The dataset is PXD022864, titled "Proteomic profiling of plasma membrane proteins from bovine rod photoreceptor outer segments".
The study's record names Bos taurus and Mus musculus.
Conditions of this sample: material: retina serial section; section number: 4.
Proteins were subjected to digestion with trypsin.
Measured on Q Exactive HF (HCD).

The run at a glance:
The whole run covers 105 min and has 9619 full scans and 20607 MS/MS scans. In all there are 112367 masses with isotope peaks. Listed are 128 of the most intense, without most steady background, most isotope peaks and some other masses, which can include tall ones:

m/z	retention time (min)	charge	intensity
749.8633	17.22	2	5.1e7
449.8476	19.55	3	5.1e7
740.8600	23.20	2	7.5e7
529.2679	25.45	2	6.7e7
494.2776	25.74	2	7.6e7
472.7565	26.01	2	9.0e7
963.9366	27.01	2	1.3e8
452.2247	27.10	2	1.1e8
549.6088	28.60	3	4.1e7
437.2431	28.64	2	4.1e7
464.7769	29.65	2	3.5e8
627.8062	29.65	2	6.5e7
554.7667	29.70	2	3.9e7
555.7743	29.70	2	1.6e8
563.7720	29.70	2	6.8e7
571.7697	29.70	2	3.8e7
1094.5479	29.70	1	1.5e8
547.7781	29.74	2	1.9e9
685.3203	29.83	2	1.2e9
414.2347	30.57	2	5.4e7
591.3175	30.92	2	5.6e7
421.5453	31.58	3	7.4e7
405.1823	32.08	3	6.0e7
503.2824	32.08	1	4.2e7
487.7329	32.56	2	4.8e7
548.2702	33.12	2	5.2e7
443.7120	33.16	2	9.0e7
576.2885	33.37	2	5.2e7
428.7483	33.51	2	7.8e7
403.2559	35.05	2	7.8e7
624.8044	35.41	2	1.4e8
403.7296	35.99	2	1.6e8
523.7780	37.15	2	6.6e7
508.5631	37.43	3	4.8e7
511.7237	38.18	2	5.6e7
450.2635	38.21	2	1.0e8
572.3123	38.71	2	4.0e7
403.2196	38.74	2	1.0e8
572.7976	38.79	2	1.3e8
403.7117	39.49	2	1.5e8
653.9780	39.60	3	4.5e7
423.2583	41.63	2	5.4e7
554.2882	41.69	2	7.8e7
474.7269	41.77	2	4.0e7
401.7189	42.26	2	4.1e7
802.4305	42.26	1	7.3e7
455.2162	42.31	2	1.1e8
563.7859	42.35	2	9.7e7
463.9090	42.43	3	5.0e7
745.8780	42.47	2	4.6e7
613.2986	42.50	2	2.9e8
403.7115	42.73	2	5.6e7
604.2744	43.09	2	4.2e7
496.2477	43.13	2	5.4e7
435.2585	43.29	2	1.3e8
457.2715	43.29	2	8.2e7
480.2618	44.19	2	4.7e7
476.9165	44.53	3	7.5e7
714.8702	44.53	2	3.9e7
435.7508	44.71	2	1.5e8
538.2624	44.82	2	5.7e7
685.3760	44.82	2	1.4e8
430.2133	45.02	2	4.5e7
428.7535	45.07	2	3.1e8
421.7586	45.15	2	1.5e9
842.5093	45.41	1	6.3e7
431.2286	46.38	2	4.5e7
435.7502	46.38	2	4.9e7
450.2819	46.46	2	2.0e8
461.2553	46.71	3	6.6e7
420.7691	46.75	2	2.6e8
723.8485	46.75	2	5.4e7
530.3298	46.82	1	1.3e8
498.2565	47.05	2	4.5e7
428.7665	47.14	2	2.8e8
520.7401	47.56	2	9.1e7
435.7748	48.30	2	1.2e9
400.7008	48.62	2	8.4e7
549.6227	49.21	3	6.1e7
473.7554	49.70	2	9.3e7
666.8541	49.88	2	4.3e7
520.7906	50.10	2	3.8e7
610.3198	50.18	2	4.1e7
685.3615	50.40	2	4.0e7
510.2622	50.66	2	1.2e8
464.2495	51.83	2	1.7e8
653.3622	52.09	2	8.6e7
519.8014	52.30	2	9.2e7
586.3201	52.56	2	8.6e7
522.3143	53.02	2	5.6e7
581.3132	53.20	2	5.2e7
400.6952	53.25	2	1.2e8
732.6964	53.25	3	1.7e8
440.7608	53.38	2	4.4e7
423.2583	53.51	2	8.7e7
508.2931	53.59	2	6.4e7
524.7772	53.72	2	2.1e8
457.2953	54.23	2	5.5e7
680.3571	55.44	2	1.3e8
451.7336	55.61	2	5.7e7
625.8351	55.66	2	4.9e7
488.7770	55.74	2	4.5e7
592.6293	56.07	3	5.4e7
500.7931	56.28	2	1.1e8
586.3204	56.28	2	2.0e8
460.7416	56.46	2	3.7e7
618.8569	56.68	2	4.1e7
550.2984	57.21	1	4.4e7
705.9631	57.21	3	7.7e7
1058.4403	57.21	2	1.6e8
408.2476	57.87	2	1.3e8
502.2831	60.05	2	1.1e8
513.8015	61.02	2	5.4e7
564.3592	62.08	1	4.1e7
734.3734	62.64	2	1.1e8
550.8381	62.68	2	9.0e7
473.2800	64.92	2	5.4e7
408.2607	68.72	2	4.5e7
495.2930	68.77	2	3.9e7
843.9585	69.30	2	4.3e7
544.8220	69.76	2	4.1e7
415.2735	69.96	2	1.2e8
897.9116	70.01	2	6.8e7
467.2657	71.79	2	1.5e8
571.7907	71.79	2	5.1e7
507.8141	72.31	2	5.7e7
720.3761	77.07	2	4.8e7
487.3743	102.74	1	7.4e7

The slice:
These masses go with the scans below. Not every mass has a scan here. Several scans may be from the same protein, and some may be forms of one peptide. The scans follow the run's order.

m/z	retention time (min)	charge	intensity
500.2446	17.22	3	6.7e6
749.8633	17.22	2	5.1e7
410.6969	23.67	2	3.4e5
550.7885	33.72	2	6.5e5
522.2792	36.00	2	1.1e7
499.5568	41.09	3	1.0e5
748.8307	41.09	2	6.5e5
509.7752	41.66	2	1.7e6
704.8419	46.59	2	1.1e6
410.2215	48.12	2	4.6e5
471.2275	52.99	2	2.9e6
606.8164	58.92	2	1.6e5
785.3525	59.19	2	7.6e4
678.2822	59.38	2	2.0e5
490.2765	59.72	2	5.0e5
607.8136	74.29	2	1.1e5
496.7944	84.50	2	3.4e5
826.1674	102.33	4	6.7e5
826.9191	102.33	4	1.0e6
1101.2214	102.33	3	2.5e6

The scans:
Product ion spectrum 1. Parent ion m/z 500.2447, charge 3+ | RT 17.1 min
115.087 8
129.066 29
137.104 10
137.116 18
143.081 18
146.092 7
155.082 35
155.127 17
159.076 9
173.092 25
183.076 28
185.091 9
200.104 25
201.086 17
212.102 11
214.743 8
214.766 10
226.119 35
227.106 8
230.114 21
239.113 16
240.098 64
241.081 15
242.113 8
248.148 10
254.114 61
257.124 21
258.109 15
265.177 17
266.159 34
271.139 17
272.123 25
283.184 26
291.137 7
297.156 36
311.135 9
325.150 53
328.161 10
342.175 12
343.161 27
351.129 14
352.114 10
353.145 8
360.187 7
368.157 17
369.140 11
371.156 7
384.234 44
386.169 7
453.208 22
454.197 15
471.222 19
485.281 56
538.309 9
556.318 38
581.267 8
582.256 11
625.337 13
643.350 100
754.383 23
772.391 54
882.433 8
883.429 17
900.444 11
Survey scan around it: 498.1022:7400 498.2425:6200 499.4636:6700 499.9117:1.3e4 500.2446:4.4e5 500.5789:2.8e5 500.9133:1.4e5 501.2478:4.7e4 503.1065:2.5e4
Proposed sequence: EAAAQQQESATTQK(+8.01) (confident, 99%)
Source protein: Rhodopsin (Rho, P15409)
Peak identities:
115.087 8 internal AA-CO
129.066 29 n/a
137.104 10 n/a
137.116 18 y1-H2O
143.081 18 internal AA
146.092 7 n/a
155.082 35 n/a
155.127 17 y1
159.076 9 internal SA
173.092 25 a2
183.076 28 b2-H2O
185.091 9 n/a
200.104 25 internal AQ
201.086 17 b2
212.102 11 internal TQ-H2O
214.743 8 n/a
214.766 10 n/a
226.119 35 n/a
227.106 8 n/a
230.114 21 internal TQ
239.113 16 n/a
240.098 64 internal QE-H2O
241.081 15 n/a
242.113 8 n/a
248.148 10 n/a
254.114 61 b3-H2O
257.124 21 internal QQ
258.109 15 internal QE
265.177 17 y2-H2O
266.159 34 y2-NH3
271.139 17 internal AAQ
272.123 25 b3
283.184 26 y2
291.137 7 n/a
297.156 36 n/a
311.135 9 n/a
325.150 53 b4-H2O
328.161 10 internal AQQ
342.175 12 internal AAAQ
343.161 27 b4
351.129 14 n/a
352.114 10 n/a
353.145 8 n/a
360.187 7 n/a
368.157 17 internal QQE-H2O
369.140 11 n/a
371.156 7 n/a
384.234 44 y3
386.169 7 internal QQE
453.208 22 b5-H2O
454.197 15 b5-NH3
471.222 19 b5
485.281 56 y4
538.309 9 y5-H2O
556.318 38 y5
581.267 8 b6-H2O
582.256 11 b6-NH3
625.337 13 y6-H2O
643.350 100 y6
754.383 23 y7-H2O
772.391 54 y7
882.433 8 y8-H2O
883.429 17 y8-NH3
900.444 11 y8

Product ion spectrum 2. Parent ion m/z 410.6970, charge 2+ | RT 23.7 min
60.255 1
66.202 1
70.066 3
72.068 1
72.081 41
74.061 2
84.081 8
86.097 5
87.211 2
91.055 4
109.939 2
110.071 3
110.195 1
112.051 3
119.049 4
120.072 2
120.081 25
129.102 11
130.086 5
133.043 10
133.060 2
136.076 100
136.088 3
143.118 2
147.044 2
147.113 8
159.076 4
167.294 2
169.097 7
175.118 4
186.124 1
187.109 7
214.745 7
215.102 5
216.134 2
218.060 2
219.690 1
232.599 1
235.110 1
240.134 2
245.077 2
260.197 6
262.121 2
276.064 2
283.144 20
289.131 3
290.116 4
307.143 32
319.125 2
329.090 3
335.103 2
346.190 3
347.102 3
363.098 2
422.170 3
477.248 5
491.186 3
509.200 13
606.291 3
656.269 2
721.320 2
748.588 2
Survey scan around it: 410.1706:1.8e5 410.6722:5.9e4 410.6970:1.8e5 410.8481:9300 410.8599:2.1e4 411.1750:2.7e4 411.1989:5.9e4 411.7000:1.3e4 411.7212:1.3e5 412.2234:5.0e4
Proposed sequence: VDEGC(+57.02)LK (confident, 99%)
Source protein: Diacylglycerol kinase epsilon (Dgke, Q9R1C6)
Peak identities:
60.255 1 n/a
66.202 1 n/a
70.066 3 n/a
72.068 1 n/a
72.081 41 imm(V)
74.061 2 n/a
84.081 8 imm(K-NH3)
86.097 5 imm(L/I)
87.211 2 n/a
91.055 4 n/a
109.939 2 n/a
110.071 3 n/a
110.195 1 n/a
112.051 3 n/a
119.049 4 n/a
120.072 2 n/a
120.081 25 n/a
129.102 11 y1-H2O
130.086 5 y1-NH3
133.043 10 imm(C(cam))
133.060 2 n/a
136.076 100 n/a
136.088 3 n/a
143.118 2 n/a
147.044 2 n/a
147.113 8 y1
159.076 4 n/a
167.294 2 n/a
169.097 7 n/a
175.118 4 n/a
186.124 1 n/a
187.109 7 a2
214.745 7 n/a
215.102 5 b2
216.134 2 n/a
218.060 2 n/a
219.690 1 n/a
232.599 1 n/a
235.110 1 n/a
240.134 2 n/a
245.077 2 n/a
260.197 6 y2
262.121 2 n/a
276.064 2 n/a
283.144 20 n/a
289.131 3 n/a
290.116 4 n/a
307.143 32 n/a
319.125 2 n/a
329.090 3 internal EGC(+57.02)-H2O
335.103 2 n/a
346.190 3 n/a
347.102 3 internal EGC(+57.02)
363.098 2 n/a
422.170 3 n/a
477.248 5 y4
491.186 3 n/a
509.200 13 n/a
606.291 3 y5
656.269 2 b6-H2O
721.320 2 y6
748.588 2 n/a

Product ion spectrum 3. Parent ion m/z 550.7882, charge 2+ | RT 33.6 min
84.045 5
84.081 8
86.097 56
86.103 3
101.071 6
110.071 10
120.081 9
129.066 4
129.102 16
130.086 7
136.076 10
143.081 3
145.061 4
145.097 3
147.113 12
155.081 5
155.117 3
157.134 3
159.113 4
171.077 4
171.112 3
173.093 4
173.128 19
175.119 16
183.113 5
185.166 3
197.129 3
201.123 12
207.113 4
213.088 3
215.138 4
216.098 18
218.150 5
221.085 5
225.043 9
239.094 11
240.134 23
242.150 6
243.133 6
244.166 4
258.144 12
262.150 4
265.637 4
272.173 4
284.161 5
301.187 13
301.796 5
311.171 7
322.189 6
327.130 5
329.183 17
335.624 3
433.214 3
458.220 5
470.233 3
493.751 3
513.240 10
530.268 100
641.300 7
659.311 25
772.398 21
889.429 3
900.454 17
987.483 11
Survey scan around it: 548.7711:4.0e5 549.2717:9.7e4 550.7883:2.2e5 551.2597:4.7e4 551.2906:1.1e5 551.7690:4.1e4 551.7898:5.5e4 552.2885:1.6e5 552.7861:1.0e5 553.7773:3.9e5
Proposed sequence: LSGALEPGNSR (confident, 99%)
Source protein: ATP-sensitive inward rectifier potassium channel 14 (Kcnj14, Q8JZN3)
Peak identities:
84.045 5 imm(E-H2O)
84.081 8 n/a
86.097 56 imm(L/I)
86.103 3 n/a
101.071 6 internal GA-CO
110.071 10 n/a
120.081 9 n/a
129.066 4 internal GA
129.102 16 n/a
130.086 7 n/a
136.076 10 n/a
143.081 3 n/a
145.061 4 internal SG
145.097 3 n/a
147.113 12 n/a
155.081 5 internal PG
155.117 3 n/a
157.134 3 n/a
159.113 4 n/a
171.077 4 n/a
171.112 3 n/a
173.093 4 n/a
173.128 19 a2
175.119 16 y1
183.113 5 b2-H2O
185.166 3 n/a
197.129 3 n/a
201.123 12 b2
207.113 4 n/a
213.088 3 n/a
215.138 4 internal LE-CO
216.098 18 internal SGA
218.150 5 n/a
221.085 5 n/a
225.043 9 n/a
239.094 11 n/a
240.134 23 b3-H2O
242.150 6 internal GAL
243.133 6 internal LE
244.166 4 n/a
258.144 12 b3
262.150 4 y2
265.637 4 y5++
272.173 4 n/a
284.161 5 n/a
301.187 13 a4
301.796 5 n/a
311.171 7 b4-H2O
322.189 6 n/a
327.130 5 n/a
329.183 17 b4
335.624 3 n/a
433.214 3 y4
458.220 5 n/a
470.233 3 n/a
493.751 3 n/a
513.240 10 y5-NH3
530.268 100 y5
641.300 7 y6-H2O
659.311 25 y6
772.398 21 y7
889.429 3 n/a
900.454 17 y9
987.483 11 y10

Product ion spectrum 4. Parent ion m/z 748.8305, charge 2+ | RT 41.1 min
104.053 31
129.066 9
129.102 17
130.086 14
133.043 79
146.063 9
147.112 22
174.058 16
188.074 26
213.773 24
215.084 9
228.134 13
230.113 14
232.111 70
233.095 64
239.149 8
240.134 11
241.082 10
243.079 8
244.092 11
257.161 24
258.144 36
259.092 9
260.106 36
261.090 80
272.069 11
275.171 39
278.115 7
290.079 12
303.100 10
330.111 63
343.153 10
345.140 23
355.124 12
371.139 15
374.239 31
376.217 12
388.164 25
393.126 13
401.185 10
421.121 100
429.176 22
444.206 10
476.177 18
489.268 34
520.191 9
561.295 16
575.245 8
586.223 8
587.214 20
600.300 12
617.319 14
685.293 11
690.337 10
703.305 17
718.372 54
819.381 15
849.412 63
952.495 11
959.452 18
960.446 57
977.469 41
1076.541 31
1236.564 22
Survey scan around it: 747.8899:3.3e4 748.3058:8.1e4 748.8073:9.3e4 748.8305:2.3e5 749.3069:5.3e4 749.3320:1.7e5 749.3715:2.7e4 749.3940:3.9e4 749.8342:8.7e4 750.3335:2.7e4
Proposed sequence: MEC(+57.02)VQMTQDVQK (confident, 99%)
Source protein: ATP-dependent 6-phosphofructokinase, platelet type (Pfkp, Q9WUA3)
Peak identities:
104.053 31 imm(M)
129.066 9 n/a
129.102 17 y1-H2O
130.086 14 y1-NH3
133.043 79 imm(C(cam))
146.063 9 n/a
147.112 22 y1
174.058 16 n/a
188.074 26 n/a
213.773 24 n/a
215.084 9 n/a
228.134 13 internal VQ
230.113 14 internal TQ
232.111 70 internal C(+57.02)V-CO
233.095 64 a2
239.149 8 n/a
240.134 11 n/a
241.082 10 n/a
243.079 8 b2-H2O
244.092 11 internal QD
257.161 24 y2-H2O
258.144 36 y2-NH3
259.092 9 n/a
260.106 36 internal C(+57.02)V
261.090 80 b2
272.069 11 internal EC(+57.02)-H2O
275.171 39 y2
278.115 7 n/a
290.079 12 internal EC(+57.02)
303.100 10 n/a
330.111 63 n/a
343.153 10 n/a
345.140 23 internal TQD
355.124 12 n/a
371.139 15 n/a
374.239 31 y3
376.217 12 n/a
388.164 25 internal C(+57.02)VQ
393.126 13 a3
401.185 10 n/a
421.121 100 b3
429.176 22 n/a
444.206 10 internal TQDV
476.177 18 internal MTQD
489.268 34 y4
520.191 9 b4
561.295 16 n/a
575.245 8 n/a
586.223 8 n/a
587.214 20 n/a
600.300 12 y5-NH3
617.319 14 y5
685.293 11 n/a
690.337 10 n/a
703.305 17 n/a
718.372 54 y6
819.381 15 n/a
849.412 63 y7
952.495 11 n/a
959.452 18 y8-H2O
960.446 57 y8-NH3
977.469 41 y8
1076.541 31 y9
1236.564 22 y10

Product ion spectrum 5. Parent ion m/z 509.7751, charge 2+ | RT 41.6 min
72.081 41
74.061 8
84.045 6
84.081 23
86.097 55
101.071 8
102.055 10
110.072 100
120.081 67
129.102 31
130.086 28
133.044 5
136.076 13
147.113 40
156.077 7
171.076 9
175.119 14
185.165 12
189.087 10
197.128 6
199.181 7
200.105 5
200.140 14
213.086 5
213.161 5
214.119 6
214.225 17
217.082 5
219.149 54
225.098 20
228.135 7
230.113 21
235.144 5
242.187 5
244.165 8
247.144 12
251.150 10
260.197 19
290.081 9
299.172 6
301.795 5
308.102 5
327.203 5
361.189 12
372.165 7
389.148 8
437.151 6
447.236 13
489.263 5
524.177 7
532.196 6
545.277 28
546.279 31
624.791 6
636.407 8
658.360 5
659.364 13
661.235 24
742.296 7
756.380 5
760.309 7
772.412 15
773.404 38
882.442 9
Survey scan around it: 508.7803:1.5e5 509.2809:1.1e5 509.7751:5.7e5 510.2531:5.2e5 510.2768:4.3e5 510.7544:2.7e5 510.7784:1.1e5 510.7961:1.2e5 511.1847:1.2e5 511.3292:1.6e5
Proposed sequence: FVNLGGQGAR (confident, 99%)
Source protein: ATP-sensitive inward rectifier potassium channel 14 (Kcnj14, Q8JZN3)
Peak identities:
72.081 41 imm(V)
74.061 8 n/a
84.045 6 imm(Q-NH3)
84.081 23 n/a
86.097 55 imm(L/I)
101.071 8 imm(Q)
102.055 10 n/a
110.072 100 n/a
120.081 67 imm(F)
129.102 31 n/a
130.086 28 n/a
133.044 5 n/a
136.076 13 n/a
147.113 40 n/a
156.077 7 n/a
171.076 9 n/a
175.119 14 y1
185.165 12 n/a
189.087 10 n/a
197.128 6 n/a
199.181 7 n/a
200.105 5 n/a
200.140 14 n/a
213.086 5 n/a
213.161 5 n/a
214.119 6 n/a
214.225 17 n/a
217.082 5 n/a
219.149 54 a2
225.098 20 n/a
228.135 7 internal LGG
230.113 21 n/a
235.144 5 n/a
242.187 5 n/a
244.165 8 n/a
247.144 12 b2
251.150 10 n/a
260.197 19 n/a
290.081 9 n/a
299.172 6 n/a
301.795 5 n/a
308.102 5 n/a
327.203 5 internal VNL
361.189 12 b3
372.165 7 n/a
389.148 8 n/a
437.151 6 n/a
447.236 13 n/a
489.263 5 n/a
524.177 7 n/a
532.196 6 n/a
545.277 28 y6
546.279 31 n/a
624.791 6 n/a
636.407 8 n/a
658.360 5 y7
659.364 13 n/a
661.235 24 n/a
742.296 7 n/a
756.380 5 b8-NH3
760.309 7 n/a
772.412 15 y8
773.404 38 b8
882.442 9 n/a
Likely interfering peptide: HSFC(+57.02)EVLK, charge 2, m/z 510.25; its peaks: 147.113 = y1, 225.098 = b2, 260.197 = y2, 372.165 = b3, 532.196 = b4, 760.309 = b6, 882.442 = y7

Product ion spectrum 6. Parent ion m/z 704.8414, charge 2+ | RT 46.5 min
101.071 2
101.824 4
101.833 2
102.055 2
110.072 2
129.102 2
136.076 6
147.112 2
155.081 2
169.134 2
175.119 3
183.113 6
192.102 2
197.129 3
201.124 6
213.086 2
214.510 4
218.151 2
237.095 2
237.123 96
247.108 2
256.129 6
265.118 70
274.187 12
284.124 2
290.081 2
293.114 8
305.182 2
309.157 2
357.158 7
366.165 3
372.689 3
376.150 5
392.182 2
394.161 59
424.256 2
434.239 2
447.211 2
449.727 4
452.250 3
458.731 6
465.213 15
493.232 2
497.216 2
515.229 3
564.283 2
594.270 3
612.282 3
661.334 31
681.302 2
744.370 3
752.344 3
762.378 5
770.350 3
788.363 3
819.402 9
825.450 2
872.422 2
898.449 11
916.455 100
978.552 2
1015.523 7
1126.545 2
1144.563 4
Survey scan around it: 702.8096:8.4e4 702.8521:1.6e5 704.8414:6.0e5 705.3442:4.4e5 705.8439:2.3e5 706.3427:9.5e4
Proposed sequence: TYEVPGTPVC(+57.02)SAK (confident, 99%)
Source protein: ATP-sensitive inward rectifier potassium channel 14 (Kcnj14, Q8JZN3)
Peak identities:
101.071 2 n/a
101.824 4 n/a
101.833 2 n/a
102.055 2 imm(E)
110.072 2 n/a
129.102 2 y1-H2O
136.076 6 imm(Y)
147.112 2 y1
155.081 2 internal PG
169.134 2 internal VP-CO
175.119 3 n/a
183.113 6 n/a
192.102 2 n/a
197.129 3 internal VP
201.124 6 y2-NH3
213.086 2 n/a
214.510 4 n/a
218.151 2 y2
237.095 2 n/a
237.123 96 a2
247.108 2 b2-H2O
256.129 6 internal PGT
265.118 70 b2
274.187 12 n/a
284.124 2 n/a
290.081 2 n/a
293.114 8 internal YE
305.182 2 y3
309.157 2 n/a
357.158 7 internal PVC(+57.02)
366.165 3 a3
372.689 3 y7-H2O++
376.150 5 b3-H2O
392.182 2 internal YEV
394.161 59 b3
424.256 2 n/a
434.239 2 n/a
447.211 2 n/a
449.727 4 y9-H2O++
452.250 3 internal PGTPV
458.731 6 y9++
465.213 15 y4
493.232 2 b4
497.216 2 n/a
515.229 3 internal PVC(+57.02)SA
564.283 2 y5
594.270 3 n/a
612.282 3 internal PGTPVC(+57.02)
661.334 31 y6
681.302 2 n/a
744.370 3 y7-H2O
752.344 3 n/a
762.378 5 y7
770.350 3 n/a
788.363 3 n/a
819.402 9 y8
825.450 2 n/a
872.422 2 n/a
898.449 11 y9-H2O
916.455 100 y9
978.552 2 n/a
1015.523 7 y10
1126.545 2 n/a
1144.563 4 y11

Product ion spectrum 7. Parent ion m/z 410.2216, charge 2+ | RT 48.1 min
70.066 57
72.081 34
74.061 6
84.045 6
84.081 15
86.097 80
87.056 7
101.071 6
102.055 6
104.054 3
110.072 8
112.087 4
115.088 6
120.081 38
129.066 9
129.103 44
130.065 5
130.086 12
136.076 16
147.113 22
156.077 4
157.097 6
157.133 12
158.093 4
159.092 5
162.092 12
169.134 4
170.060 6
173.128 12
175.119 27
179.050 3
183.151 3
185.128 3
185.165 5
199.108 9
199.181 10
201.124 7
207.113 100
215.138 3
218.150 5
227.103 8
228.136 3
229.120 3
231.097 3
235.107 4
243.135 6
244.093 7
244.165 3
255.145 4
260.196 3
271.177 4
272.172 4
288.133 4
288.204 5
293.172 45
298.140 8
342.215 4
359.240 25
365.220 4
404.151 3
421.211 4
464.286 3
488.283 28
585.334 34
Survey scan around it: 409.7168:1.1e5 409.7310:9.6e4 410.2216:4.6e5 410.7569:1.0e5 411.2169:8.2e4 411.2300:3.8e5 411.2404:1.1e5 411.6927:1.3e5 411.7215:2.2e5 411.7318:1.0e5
Proposed sequence: SFPEALR (confident, 98%)
Source protein: NAD kinase 2, mitochondrial (Nadk2, Q8C5H8)
Peak identities:
70.066 57 imm(P)
72.081 34 n/a
74.061 6 n/a
84.045 6 imm(E-H2O)
84.081 15 n/a
86.097 80 imm(L/I)
87.056 7 n/a
101.071 6 n/a
102.055 6 imm(E)
104.054 3 n/a
110.072 8 n/a
112.087 4 imm(R-NH3)
115.088 6 n/a
120.081 38 imm(F)
129.066 9 n/a
129.103 44 n/a
130.065 5 n/a
130.086 12 n/a
136.076 16 n/a
147.113 22 n/a
156.077 4 n/a
157.097 6 n/a
157.133 12 internal AL-CO
158.093 4 y1-NH3
159.092 5 n/a
162.092 12 n/a
169.134 4 n/a
170.060 6 n/a
173.128 12 n/a
175.119 27 y1
179.050 3 n/a
183.151 3 n/a
185.128 3 internal AL
185.165 5 n/a
199.108 9 internal PE-CO
199.181 10 n/a
201.124 7 n/a
207.113 100 a2
215.138 3 n/a
218.150 5 n/a
227.103 8 internal PE
228.136 3 n/a
229.120 3 n/a
231.097 3 n/a
235.107 4 b2
243.135 6 n/a
244.093 7 n/a
244.165 3 n/a
255.145 4 n/a
260.196 3 n/a
271.177 4 y2-NH3
272.172 4 n/a
288.133 4 n/a
288.204 5 y2
293.172 45 y5++
298.140 8 internal PEA
342.215 4 y3-NH3
359.240 25 y3
365.220 4 n/a
404.151 3 n/a
421.211 4 n/a
464.286 3 n/a
488.283 28 y4
585.334 34 y5

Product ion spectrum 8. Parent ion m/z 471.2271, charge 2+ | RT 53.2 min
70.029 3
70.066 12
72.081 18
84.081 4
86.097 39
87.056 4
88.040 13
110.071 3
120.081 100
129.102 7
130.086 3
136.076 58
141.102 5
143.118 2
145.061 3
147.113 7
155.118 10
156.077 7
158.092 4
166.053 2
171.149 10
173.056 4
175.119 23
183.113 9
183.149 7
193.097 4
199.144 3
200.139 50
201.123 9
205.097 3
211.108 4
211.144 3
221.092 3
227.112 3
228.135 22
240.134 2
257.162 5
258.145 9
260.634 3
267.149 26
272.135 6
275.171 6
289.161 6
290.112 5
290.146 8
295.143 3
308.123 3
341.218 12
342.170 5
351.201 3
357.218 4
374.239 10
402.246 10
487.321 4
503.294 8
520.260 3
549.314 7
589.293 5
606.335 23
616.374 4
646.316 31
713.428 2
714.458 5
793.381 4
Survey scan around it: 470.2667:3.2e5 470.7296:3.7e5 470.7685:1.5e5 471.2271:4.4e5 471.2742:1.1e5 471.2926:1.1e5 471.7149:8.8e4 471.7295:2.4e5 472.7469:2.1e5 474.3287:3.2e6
Proposed sequence: FFGGIEDR at M+1 (fairly confident, 90%)
Source protein: Fascin-2 (Fscn2, Q32M02)
Peak identities:
70.029 3 n/a
70.066 12 n/a
72.081 18 n/a
84.081 4 n/a
86.097 39 imm(L/I)
87.056 4 n/a
88.040 13 imm(D)
110.071 3 n/a
120.081 100 imm(F)
129.102 7 n/a
130.086 3 n/a
136.076 58 n/a
141.102 5 n/a
143.118 2 n/a
145.061 3 n/a
147.113 7 n/a
155.118 10 n/a
156.077 7 n/a
158.092 4 y1-NH3
166.053 2 n/a
171.149 10 n/a
173.056 4 n/a
175.119 23 y1
183.113 9 n/a
183.149 7 n/a
193.097 4 n/a
199.144 3 n/a
200.139 50 n/a
201.123 9 n/a
205.097 3 n/a
211.108 4 n/a
211.144 3 n/a
221.092 3 n/a
227.112 3 n/a
228.135 22 internal GGI
240.134 2 n/a
257.162 5 n/a
258.145 9 n/a
260.634 3 n/a
267.149 26 a2
272.135 6 y2-H2O
275.171 6 n/a
289.161 6 n/a
290.112 5 n/a
290.146 8 y2
295.143 3 b2
308.123 3 n/a
341.218 12 n/a
342.170 5 n/a
351.201 3 n/a
357.218 4 n/a
374.239 10 n/a
402.246 10 n/a
487.321 4 n/a
503.294 8 n/a
520.260 3 n/a
549.314 7 n/a
589.293 5 y5
606.335 23 n/a
616.374 4 n/a
646.316 31 y6
713.428 2 n/a
714.458 5 n/a
793.381 4 y7

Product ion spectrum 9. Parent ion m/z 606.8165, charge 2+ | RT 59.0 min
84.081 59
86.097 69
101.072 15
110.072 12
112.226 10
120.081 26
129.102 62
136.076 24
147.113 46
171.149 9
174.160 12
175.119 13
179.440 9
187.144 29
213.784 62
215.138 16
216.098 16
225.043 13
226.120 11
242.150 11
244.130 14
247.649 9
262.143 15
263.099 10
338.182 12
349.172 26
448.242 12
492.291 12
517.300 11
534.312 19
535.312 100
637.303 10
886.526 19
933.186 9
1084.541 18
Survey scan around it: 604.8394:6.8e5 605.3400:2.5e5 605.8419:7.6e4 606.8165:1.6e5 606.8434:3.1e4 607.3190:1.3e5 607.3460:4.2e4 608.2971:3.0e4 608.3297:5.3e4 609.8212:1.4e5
Proposed sequence: KDFINFVSDK (confident, 99%)
Source protein: Thioredoxin-related transmembrane protein 1 (Tmx1, Q8VBT0)
Peak identities:
84.081 59 imm(K-NH3)
86.097 69 imm(L/I)
101.072 15 n/a
110.072 12 n/a
112.226 10 n/a
120.081 26 imm(F)
129.102 62 y1-H2O
136.076 24 n/a
147.113 46 y1
171.149 9 n/a
174.160 12 n/a
175.119 13 n/a
179.440 9 n/a
187.144 29 n/a
213.784 62 n/a
215.138 16 n/a
216.098 16 n/a
225.043 13 n/a
226.120 11 b2-H2O
242.150 11 n/a
244.130 14 b2
247.649 9 n/a
262.143 15 y2
263.099 10 n/a
338.182 12 n/a
349.172 26 y3
448.242 12 y4
492.291 12 n/a
517.300 11 n/a
534.312 19 n/a
535.312 100 n/a
637.303 10 n/a
886.526 19 n/a
933.186 9 n/a
1084.541 18 y9

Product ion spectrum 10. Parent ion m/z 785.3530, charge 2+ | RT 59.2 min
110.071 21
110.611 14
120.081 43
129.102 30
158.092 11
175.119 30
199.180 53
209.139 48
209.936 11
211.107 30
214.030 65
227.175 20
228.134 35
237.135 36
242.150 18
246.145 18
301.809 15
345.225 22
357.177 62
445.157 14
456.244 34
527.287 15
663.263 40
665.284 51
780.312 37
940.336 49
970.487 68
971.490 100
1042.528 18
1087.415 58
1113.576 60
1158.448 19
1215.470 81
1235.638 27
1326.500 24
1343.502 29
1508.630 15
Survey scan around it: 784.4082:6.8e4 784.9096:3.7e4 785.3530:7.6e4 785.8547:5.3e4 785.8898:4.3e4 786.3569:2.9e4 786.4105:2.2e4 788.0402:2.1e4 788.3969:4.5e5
Proposed sequence: ILQGAFC(+57.02)DC(+57.02)C(+57.02)GLR (confident, 99%)
Source protein: Diacylglycerol kinase epsilon (Dgke, Q9R1C6)
Peak identities:
110.071 21 n/a
110.611 14 n/a
120.081 43 imm(F)
129.102 30 n/a
158.092 11 y1-NH3
175.119 30 y1
199.180 53 a2
209.139 48 n/a
209.936 11 n/a
211.107 30 n/a
214.030 65 n/a
227.175 20 b2
228.134 35 n/a
237.135 36 n/a
242.150 18 internal LQ
246.145 18 n/a
301.809 15 n/a
345.225 22 y3
357.177 62 n/a
445.157 14 n/a
456.244 34 n/a
527.287 15 n/a
663.263 40 y11-H2O++
665.284 51 y5
780.312 37 y6
940.336 49 y7
970.487 68 n/a
971.490 100 n/a
1042.528 18 n/a
1087.415 58 y8
1113.576 60 n/a
1158.448 19 y9
1215.470 81 y10
1235.638 27 n/a
1326.500 24 y11-NH3
1343.502 29 n/a
1508.630 15 n/a

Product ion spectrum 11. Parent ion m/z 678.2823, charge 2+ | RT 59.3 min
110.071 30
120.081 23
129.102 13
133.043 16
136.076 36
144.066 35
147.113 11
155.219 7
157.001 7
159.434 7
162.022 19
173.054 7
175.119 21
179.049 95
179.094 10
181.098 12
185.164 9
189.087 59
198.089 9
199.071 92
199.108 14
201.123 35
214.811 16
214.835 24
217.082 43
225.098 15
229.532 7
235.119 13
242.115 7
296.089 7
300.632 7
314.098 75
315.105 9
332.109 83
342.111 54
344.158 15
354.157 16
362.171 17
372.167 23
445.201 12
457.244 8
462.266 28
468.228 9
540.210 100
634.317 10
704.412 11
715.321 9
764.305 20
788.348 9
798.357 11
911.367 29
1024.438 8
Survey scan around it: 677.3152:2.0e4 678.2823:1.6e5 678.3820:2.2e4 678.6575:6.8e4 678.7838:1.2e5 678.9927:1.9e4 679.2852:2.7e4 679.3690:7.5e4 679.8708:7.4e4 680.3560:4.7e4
Proposed sequence: DTDLFSHPTYC(+57.02) (confident, 99%)
Source protein: Diacylglycerol kinase epsilon (Dgke, Q9R1C6)
Peak identities:
110.071 30 imm(H)
120.081 23 imm(F)
129.102 13 n/a
133.043 16 imm(C(cam))
136.076 36 imm(Y)
144.066 35 n/a
147.113 11 n/a
155.219 7 n/a
157.001 7 n/a
159.434 7 n/a
162.022 19 n/a
173.054 7 n/a
175.119 21 n/a
179.049 95 y1
179.094 10 n/a
181.098 12 internal PT-H2O
185.164 9 n/a
189.087 59 a2
198.089 9 n/a
199.071 92 b2-H2O
199.108 14 internal PT
201.123 35 n/a
214.811 16 n/a
214.835 24 n/a
217.082 43 b2
225.098 15 internal SH
229.532 7 n/a
235.119 13 internal HP
242.115 7 n/a
296.089 7 n/a
300.632 7 n/a
314.098 75 b3-H2O
315.105 9 n/a
332.109 83 b3
342.111 54 y2
344.158 15 internal PTY-H2O
354.157 16 internal FSH-H2O
362.171 17 internal PTY
372.167 23 internal FSH
445.201 12 n/a
457.244 8 n/a
462.266 28 n/a
468.228 9 n/a
540.210 100 y4
634.317 10 n/a
704.412 11 n/a
715.321 9 n/a
764.305 20 y6
788.348 9 n/a
798.357 11 n/a
911.367 29 y7
1024.438 8 y8

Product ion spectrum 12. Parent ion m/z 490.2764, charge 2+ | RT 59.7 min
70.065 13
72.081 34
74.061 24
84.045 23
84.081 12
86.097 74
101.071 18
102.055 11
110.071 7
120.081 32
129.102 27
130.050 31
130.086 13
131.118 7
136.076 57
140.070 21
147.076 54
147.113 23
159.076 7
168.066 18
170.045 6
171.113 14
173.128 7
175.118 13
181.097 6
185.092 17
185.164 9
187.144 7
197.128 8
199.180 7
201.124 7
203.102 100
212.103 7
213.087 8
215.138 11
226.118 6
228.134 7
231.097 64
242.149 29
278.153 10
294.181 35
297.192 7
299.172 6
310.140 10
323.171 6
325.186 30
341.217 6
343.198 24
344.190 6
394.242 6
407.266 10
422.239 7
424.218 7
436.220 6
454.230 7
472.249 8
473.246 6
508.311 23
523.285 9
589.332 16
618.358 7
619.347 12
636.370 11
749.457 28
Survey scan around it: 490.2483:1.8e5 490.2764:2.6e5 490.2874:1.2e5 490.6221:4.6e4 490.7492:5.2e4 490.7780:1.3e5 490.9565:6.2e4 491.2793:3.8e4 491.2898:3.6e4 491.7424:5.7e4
Proposed sequence: TEIQTIFK (confident, 99%)
Source protein: ADP-ribosylation factor GTPase-activating protein 2 (Arfgap2, Q99K28)
Peak identities:
70.065 13 n/a
72.081 34 n/a
74.061 24 a1
84.045 23 imm(E-H2O)
84.081 12 imm(K-NH3)
86.097 74 imm(L/I)
101.071 18 imm(Q)
102.055 11 imm(E)
110.071 7 n/a
120.081 32 imm(F)
129.102 27 y1-H2O
130.050 31 n/a
130.086 13 y1-NH3
131.118 7 n/a
136.076 57 n/a
140.070 21 n/a
147.076 54 n/a
147.113 23 y1
159.076 7 n/a
168.066 18 n/a
170.045 6 n/a
171.113 14 n/a
173.128 7 n/a
175.118 13 n/a
181.097 6 n/a
185.092 17 n/a
185.164 9 n/a
187.144 7 internal TI-CO
197.128 8 internal TI-H2O
199.180 7 n/a
201.124 7 n/a
203.102 100 a2
212.103 7 n/a
213.087 8 b2-H2O
215.138 11 internal TI
226.118 6 n/a
228.134 7 n/a
231.097 64 b2
242.149 29 internal IQ
278.153 10 n/a
294.181 35 y2
297.192 7 n/a
299.172 6 n/a
310.140 10 n/a
323.171 6 n/a
325.186 30 internal IQT-H2O
341.217 6 n/a
343.198 24 internal IQT
344.190 6 n/a
394.242 6 n/a
407.266 10 y3
422.239 7 n/a
424.218 7 n/a
436.220 6 n/a
454.230 7 b4-H2O
472.249 8 n/a
473.246 6 n/a
508.311 23 y4
523.285 9 n/a
589.332 16 n/a
618.358 7 y5-H2O
619.347 12 y5-NH3
636.370 11 y5
749.457 28 y6

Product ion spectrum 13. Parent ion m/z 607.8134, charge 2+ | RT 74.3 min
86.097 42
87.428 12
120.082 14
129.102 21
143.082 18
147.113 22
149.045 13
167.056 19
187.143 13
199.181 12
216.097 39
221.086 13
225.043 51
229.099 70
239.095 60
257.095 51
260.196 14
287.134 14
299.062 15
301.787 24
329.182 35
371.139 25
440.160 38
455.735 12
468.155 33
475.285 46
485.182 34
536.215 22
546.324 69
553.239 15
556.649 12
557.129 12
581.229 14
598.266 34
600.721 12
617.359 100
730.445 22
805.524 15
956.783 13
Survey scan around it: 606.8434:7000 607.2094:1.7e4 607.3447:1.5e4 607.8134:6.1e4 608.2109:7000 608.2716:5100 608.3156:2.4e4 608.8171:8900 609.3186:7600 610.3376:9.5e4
Proposed sequence: C(+39.99)LNNLAASQLK (leaning, 75%)
Source protein: Peptidyl-prolyl cis-trans isomerase FKBP8 (Fkbp8, O35465), if the peptide is right
Peak identities:
86.097 42 imm(L/I)
87.428 12 n/a
120.082 14 n/a
129.102 21 y1-H2O
143.082 18 internal AA
147.113 22 y1
149.045 13 n/a
167.056 19 n/a
187.143 13 n/a
199.181 12 n/a
216.097 39 internal SQ
221.086 13 n/a
225.043 51 n/a
229.099 70 a2
239.095 60 n/a
257.095 51 b2
260.196 14 y2
287.134 14 internal ASQ
299.062 15 n/a
301.787 24 n/a
329.182 35 internal SQL
371.139 25 b3
440.160 38 n/a
455.735 12 n/a
468.155 33 b4-NH3
475.285 46 y4
485.182 34 b4
536.215 22 n/a
546.324 69 y5
553.239 15 n/a
556.649 12 n/a
557.129 12 n/a
581.229 14 n/a
598.266 34 b5
600.721 12 n/a
617.359 100 y6
730.445 22 y7
805.524 15 n/a
956.783 13 n/a

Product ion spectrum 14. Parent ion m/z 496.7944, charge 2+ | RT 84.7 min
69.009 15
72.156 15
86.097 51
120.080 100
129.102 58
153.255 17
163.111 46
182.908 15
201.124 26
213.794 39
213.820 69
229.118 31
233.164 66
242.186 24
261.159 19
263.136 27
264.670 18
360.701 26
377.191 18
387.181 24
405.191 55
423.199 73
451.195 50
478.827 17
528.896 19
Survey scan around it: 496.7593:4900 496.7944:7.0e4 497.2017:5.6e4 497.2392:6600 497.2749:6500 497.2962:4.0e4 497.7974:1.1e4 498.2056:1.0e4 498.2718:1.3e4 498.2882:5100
Proposed sequence: none found

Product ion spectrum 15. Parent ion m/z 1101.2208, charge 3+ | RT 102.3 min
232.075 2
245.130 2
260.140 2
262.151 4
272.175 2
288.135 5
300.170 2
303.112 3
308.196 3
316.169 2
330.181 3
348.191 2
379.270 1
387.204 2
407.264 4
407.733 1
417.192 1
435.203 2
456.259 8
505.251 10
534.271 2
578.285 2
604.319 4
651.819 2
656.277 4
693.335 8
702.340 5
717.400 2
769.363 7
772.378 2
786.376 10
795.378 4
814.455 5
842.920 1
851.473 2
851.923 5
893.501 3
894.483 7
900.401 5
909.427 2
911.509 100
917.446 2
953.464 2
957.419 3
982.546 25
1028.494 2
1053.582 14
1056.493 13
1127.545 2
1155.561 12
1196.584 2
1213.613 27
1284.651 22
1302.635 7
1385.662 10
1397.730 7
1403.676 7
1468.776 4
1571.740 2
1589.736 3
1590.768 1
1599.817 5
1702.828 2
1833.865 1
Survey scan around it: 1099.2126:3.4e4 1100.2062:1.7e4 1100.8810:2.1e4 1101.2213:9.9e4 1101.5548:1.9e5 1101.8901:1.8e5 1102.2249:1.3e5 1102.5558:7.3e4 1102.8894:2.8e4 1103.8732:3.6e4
Proposed sequence: FGENHAIMGVVFTWIMALAC(+57.02)AAPPLVGWSR (confident, 99%)
Source protein: Rhodopsin (Rho, P15409)
Peak identities:
232.075 2 internal AC(+57.02)
245.130 2 internal IM
260.140 2 internal TW-CO
262.151 4 y2
272.175 2 internal WI-CO
288.135 5 internal TW
300.170 2 internal WI
303.112 3 internal AC(+57.02)A
308.196 3 internal PPL
316.169 2 internal AIM
330.181 3 internal VFT-H2O
348.191 2 internal VFT
379.270 1 n/a
387.204 2 internal MGVV
407.264 4 internal PPLV
407.733 1 y7++
417.192 1 internal FTW-H2O
435.203 2 internal FTW
456.259 8 y8++
505.251 10 y4
534.271 2 internal VFTW
578.285 2 b11++
604.319 4 y5
651.819 2 b12++
656.277 4 b6
693.335 8 b13-H2O++
702.340 5 b13++
717.400 2 y6
769.363 7 b7
772.378 2 n/a
786.376 10 b14-H2O++
795.378 4 b14++
814.455 5 y7
842.920 1 b15-H2O++
851.473 2 n/a
851.923 5 b15++
893.501 3 y8-H2O
894.483 7 y8-NH3
900.401 5 b8
909.427 2 n/a
911.509 100 y8
917.446 2 b16++
953.464 2 n/a
957.419 3 b9
982.546 25 y9
1028.494 2 a10
1053.582 14 y10
1056.493 13 b10
1127.545 2 n/a
1155.561 12 b11
1196.584 2 y11-NH3
1213.613 27 y11
1284.651 22 y12
1302.635 7 b12
1385.662 10 b13-H2O
1397.730 7 y13
1403.676 7 b13
1468.776 4 y14
1571.740 2 b14-H2O
1589.736 3 b14
1590.768 1 n/a
1599.817 5 y15
1702.828 2 b15
1833.865 1 b16

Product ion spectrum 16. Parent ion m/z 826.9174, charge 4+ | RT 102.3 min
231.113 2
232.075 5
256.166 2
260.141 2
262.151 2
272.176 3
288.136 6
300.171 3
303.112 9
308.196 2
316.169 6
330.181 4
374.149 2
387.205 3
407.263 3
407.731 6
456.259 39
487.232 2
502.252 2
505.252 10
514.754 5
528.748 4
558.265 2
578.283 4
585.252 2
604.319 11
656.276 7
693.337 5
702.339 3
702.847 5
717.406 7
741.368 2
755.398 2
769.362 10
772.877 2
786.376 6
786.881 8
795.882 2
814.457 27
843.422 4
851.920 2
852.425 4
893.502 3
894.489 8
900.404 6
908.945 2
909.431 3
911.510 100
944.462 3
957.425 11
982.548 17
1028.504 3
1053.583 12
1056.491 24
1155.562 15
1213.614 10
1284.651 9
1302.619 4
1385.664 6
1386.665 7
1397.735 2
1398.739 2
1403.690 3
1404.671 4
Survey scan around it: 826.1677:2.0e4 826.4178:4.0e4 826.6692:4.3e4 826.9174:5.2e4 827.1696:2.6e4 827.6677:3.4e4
Proposed sequence: FGENHAIMGVVFTWIMALAC(+57.02)AAPPLVGWSR at M+3 (confident, 99%)
Source protein: Rhodopsin (Rho, P15409)
Peak identities:
231.113 2 n/a
232.075 5 internal AC(+57.02)
256.166 2 internal GVV
260.141 2 internal TW-CO
262.151 2 y2
272.176 3 internal WI-CO
288.136 6 internal TW
300.171 3 internal WI
303.112 9 internal AC(+57.02)A
308.196 2 internal PPL
316.169 6 internal AIM
330.181 4 n/a
374.149 2 internal AC(+57.02)AA
387.205 3 internal MGVV
407.263 3 internal PPLV
407.731 6 y7++
456.259 39 y8++
487.232 2 n/a
502.252 2 n/a
505.252 10 y4
514.754 5 n/a
528.748 4 b10++
558.265 2 n/a
578.283 4 b11++
585.252 2 n/a
604.319 11 y5
656.276 7 b6
693.337 5 b13-H2O++
702.339 3 b13++
702.847 5 b13++ isotope
717.406 7 y6
741.368 2 a7
755.398 2 n/a
769.362 10 b7
772.877 2 n/a
786.376 6 b14-H2O++
786.881 8 b14-H2O++ isotope
795.882 2 n/a
814.457 27 y7
843.422 4 n/a
851.920 2 b15++
852.425 4 b15++ isotope
893.502 3 y8-H2O
894.489 8 y8-NH3
900.404 6 b8
908.945 2 n/a
909.431 3 n/a
911.510 100 y8
944.462 3 n/a
957.425 11 b9
982.548 17 y9
1028.504 3 a10
1053.583 12 y10
1056.491 24 b10
1155.562 15 b11
1213.614 10 y11
1284.651 9 y12
1302.619 4 b12
1385.664 6 b13-H2O
1386.665 7 b13-H2O isotope
1397.735 2 y13
1398.739 2 y13 isotope
1403.690 3 b13
1404.671 4 n/a

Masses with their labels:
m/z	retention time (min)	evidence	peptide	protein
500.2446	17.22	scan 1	EAAAQQQESATTQK(+8.01)	Rho
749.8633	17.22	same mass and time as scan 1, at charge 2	EAAAQQQESATTQK(+8.01)	Rho
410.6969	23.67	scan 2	VDEGC(+57.02)LK	Dgke
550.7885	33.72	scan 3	LSGALEPGNSR	Kcnj14
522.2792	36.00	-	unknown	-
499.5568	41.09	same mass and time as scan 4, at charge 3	MEC(+57.02)VQMTQDVQK	Pfkp
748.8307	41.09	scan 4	MEC(+57.02)VQMTQDVQK	Pfkp
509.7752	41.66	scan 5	FVNLGGQGAR	Kcnj14
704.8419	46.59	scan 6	TYEVPGTPVC(+57.02)SAK	Kcnj14
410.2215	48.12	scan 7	SFPEALR	Nadk2
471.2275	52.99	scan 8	FFGGIEDR at M+1	Fscn2
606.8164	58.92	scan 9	KDFINFVSDK	Tmx1
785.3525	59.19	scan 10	ILQGAFC(+57.02)DC(+57.02)C(+57.02)GLR	Dgke
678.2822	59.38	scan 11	DTDLFSHPTYC(+57.02)	Dgke
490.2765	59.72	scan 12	TEIQTIFK	Arfgap2
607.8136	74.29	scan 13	C(+39.99)LNNLAASQLK (uncertain)	Fkbp8, if the peptide is right
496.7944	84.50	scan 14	unknown	-
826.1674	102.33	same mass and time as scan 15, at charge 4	FGENHAIMGVVFTWIMALAC(+57.02)AAPPLVGWSR	Rho
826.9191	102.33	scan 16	FGENHAIMGVVFTWIMALAC(+57.02)AAPPLVGWSR at M+3	Rho
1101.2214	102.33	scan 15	FGENHAIMGVVFTWIMALAC(+57.02)AAPPLVGWSR	Rho

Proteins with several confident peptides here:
- Scans 1, 15 and 16: 2 peptides of Rhodopsin (Rho, P15409). These scans cover residues 148-177 and 232-245 of its 348 residues.
- Scans 2, 10 and 11: 3 peptides of Diacylglycerol kinase epsilon (Dgke, Q9R1C6). These scans cover residues 62-72 and 79-98 of its 564 residues.
- Scans 3, 5 and 6: 3 peptides of ATP-sensitive inward rectifier potassium channel 14 (Kcnj14, Q8JZN3). These scans cover residues 10-20, 61-70 and 350-362 of its 434 residues.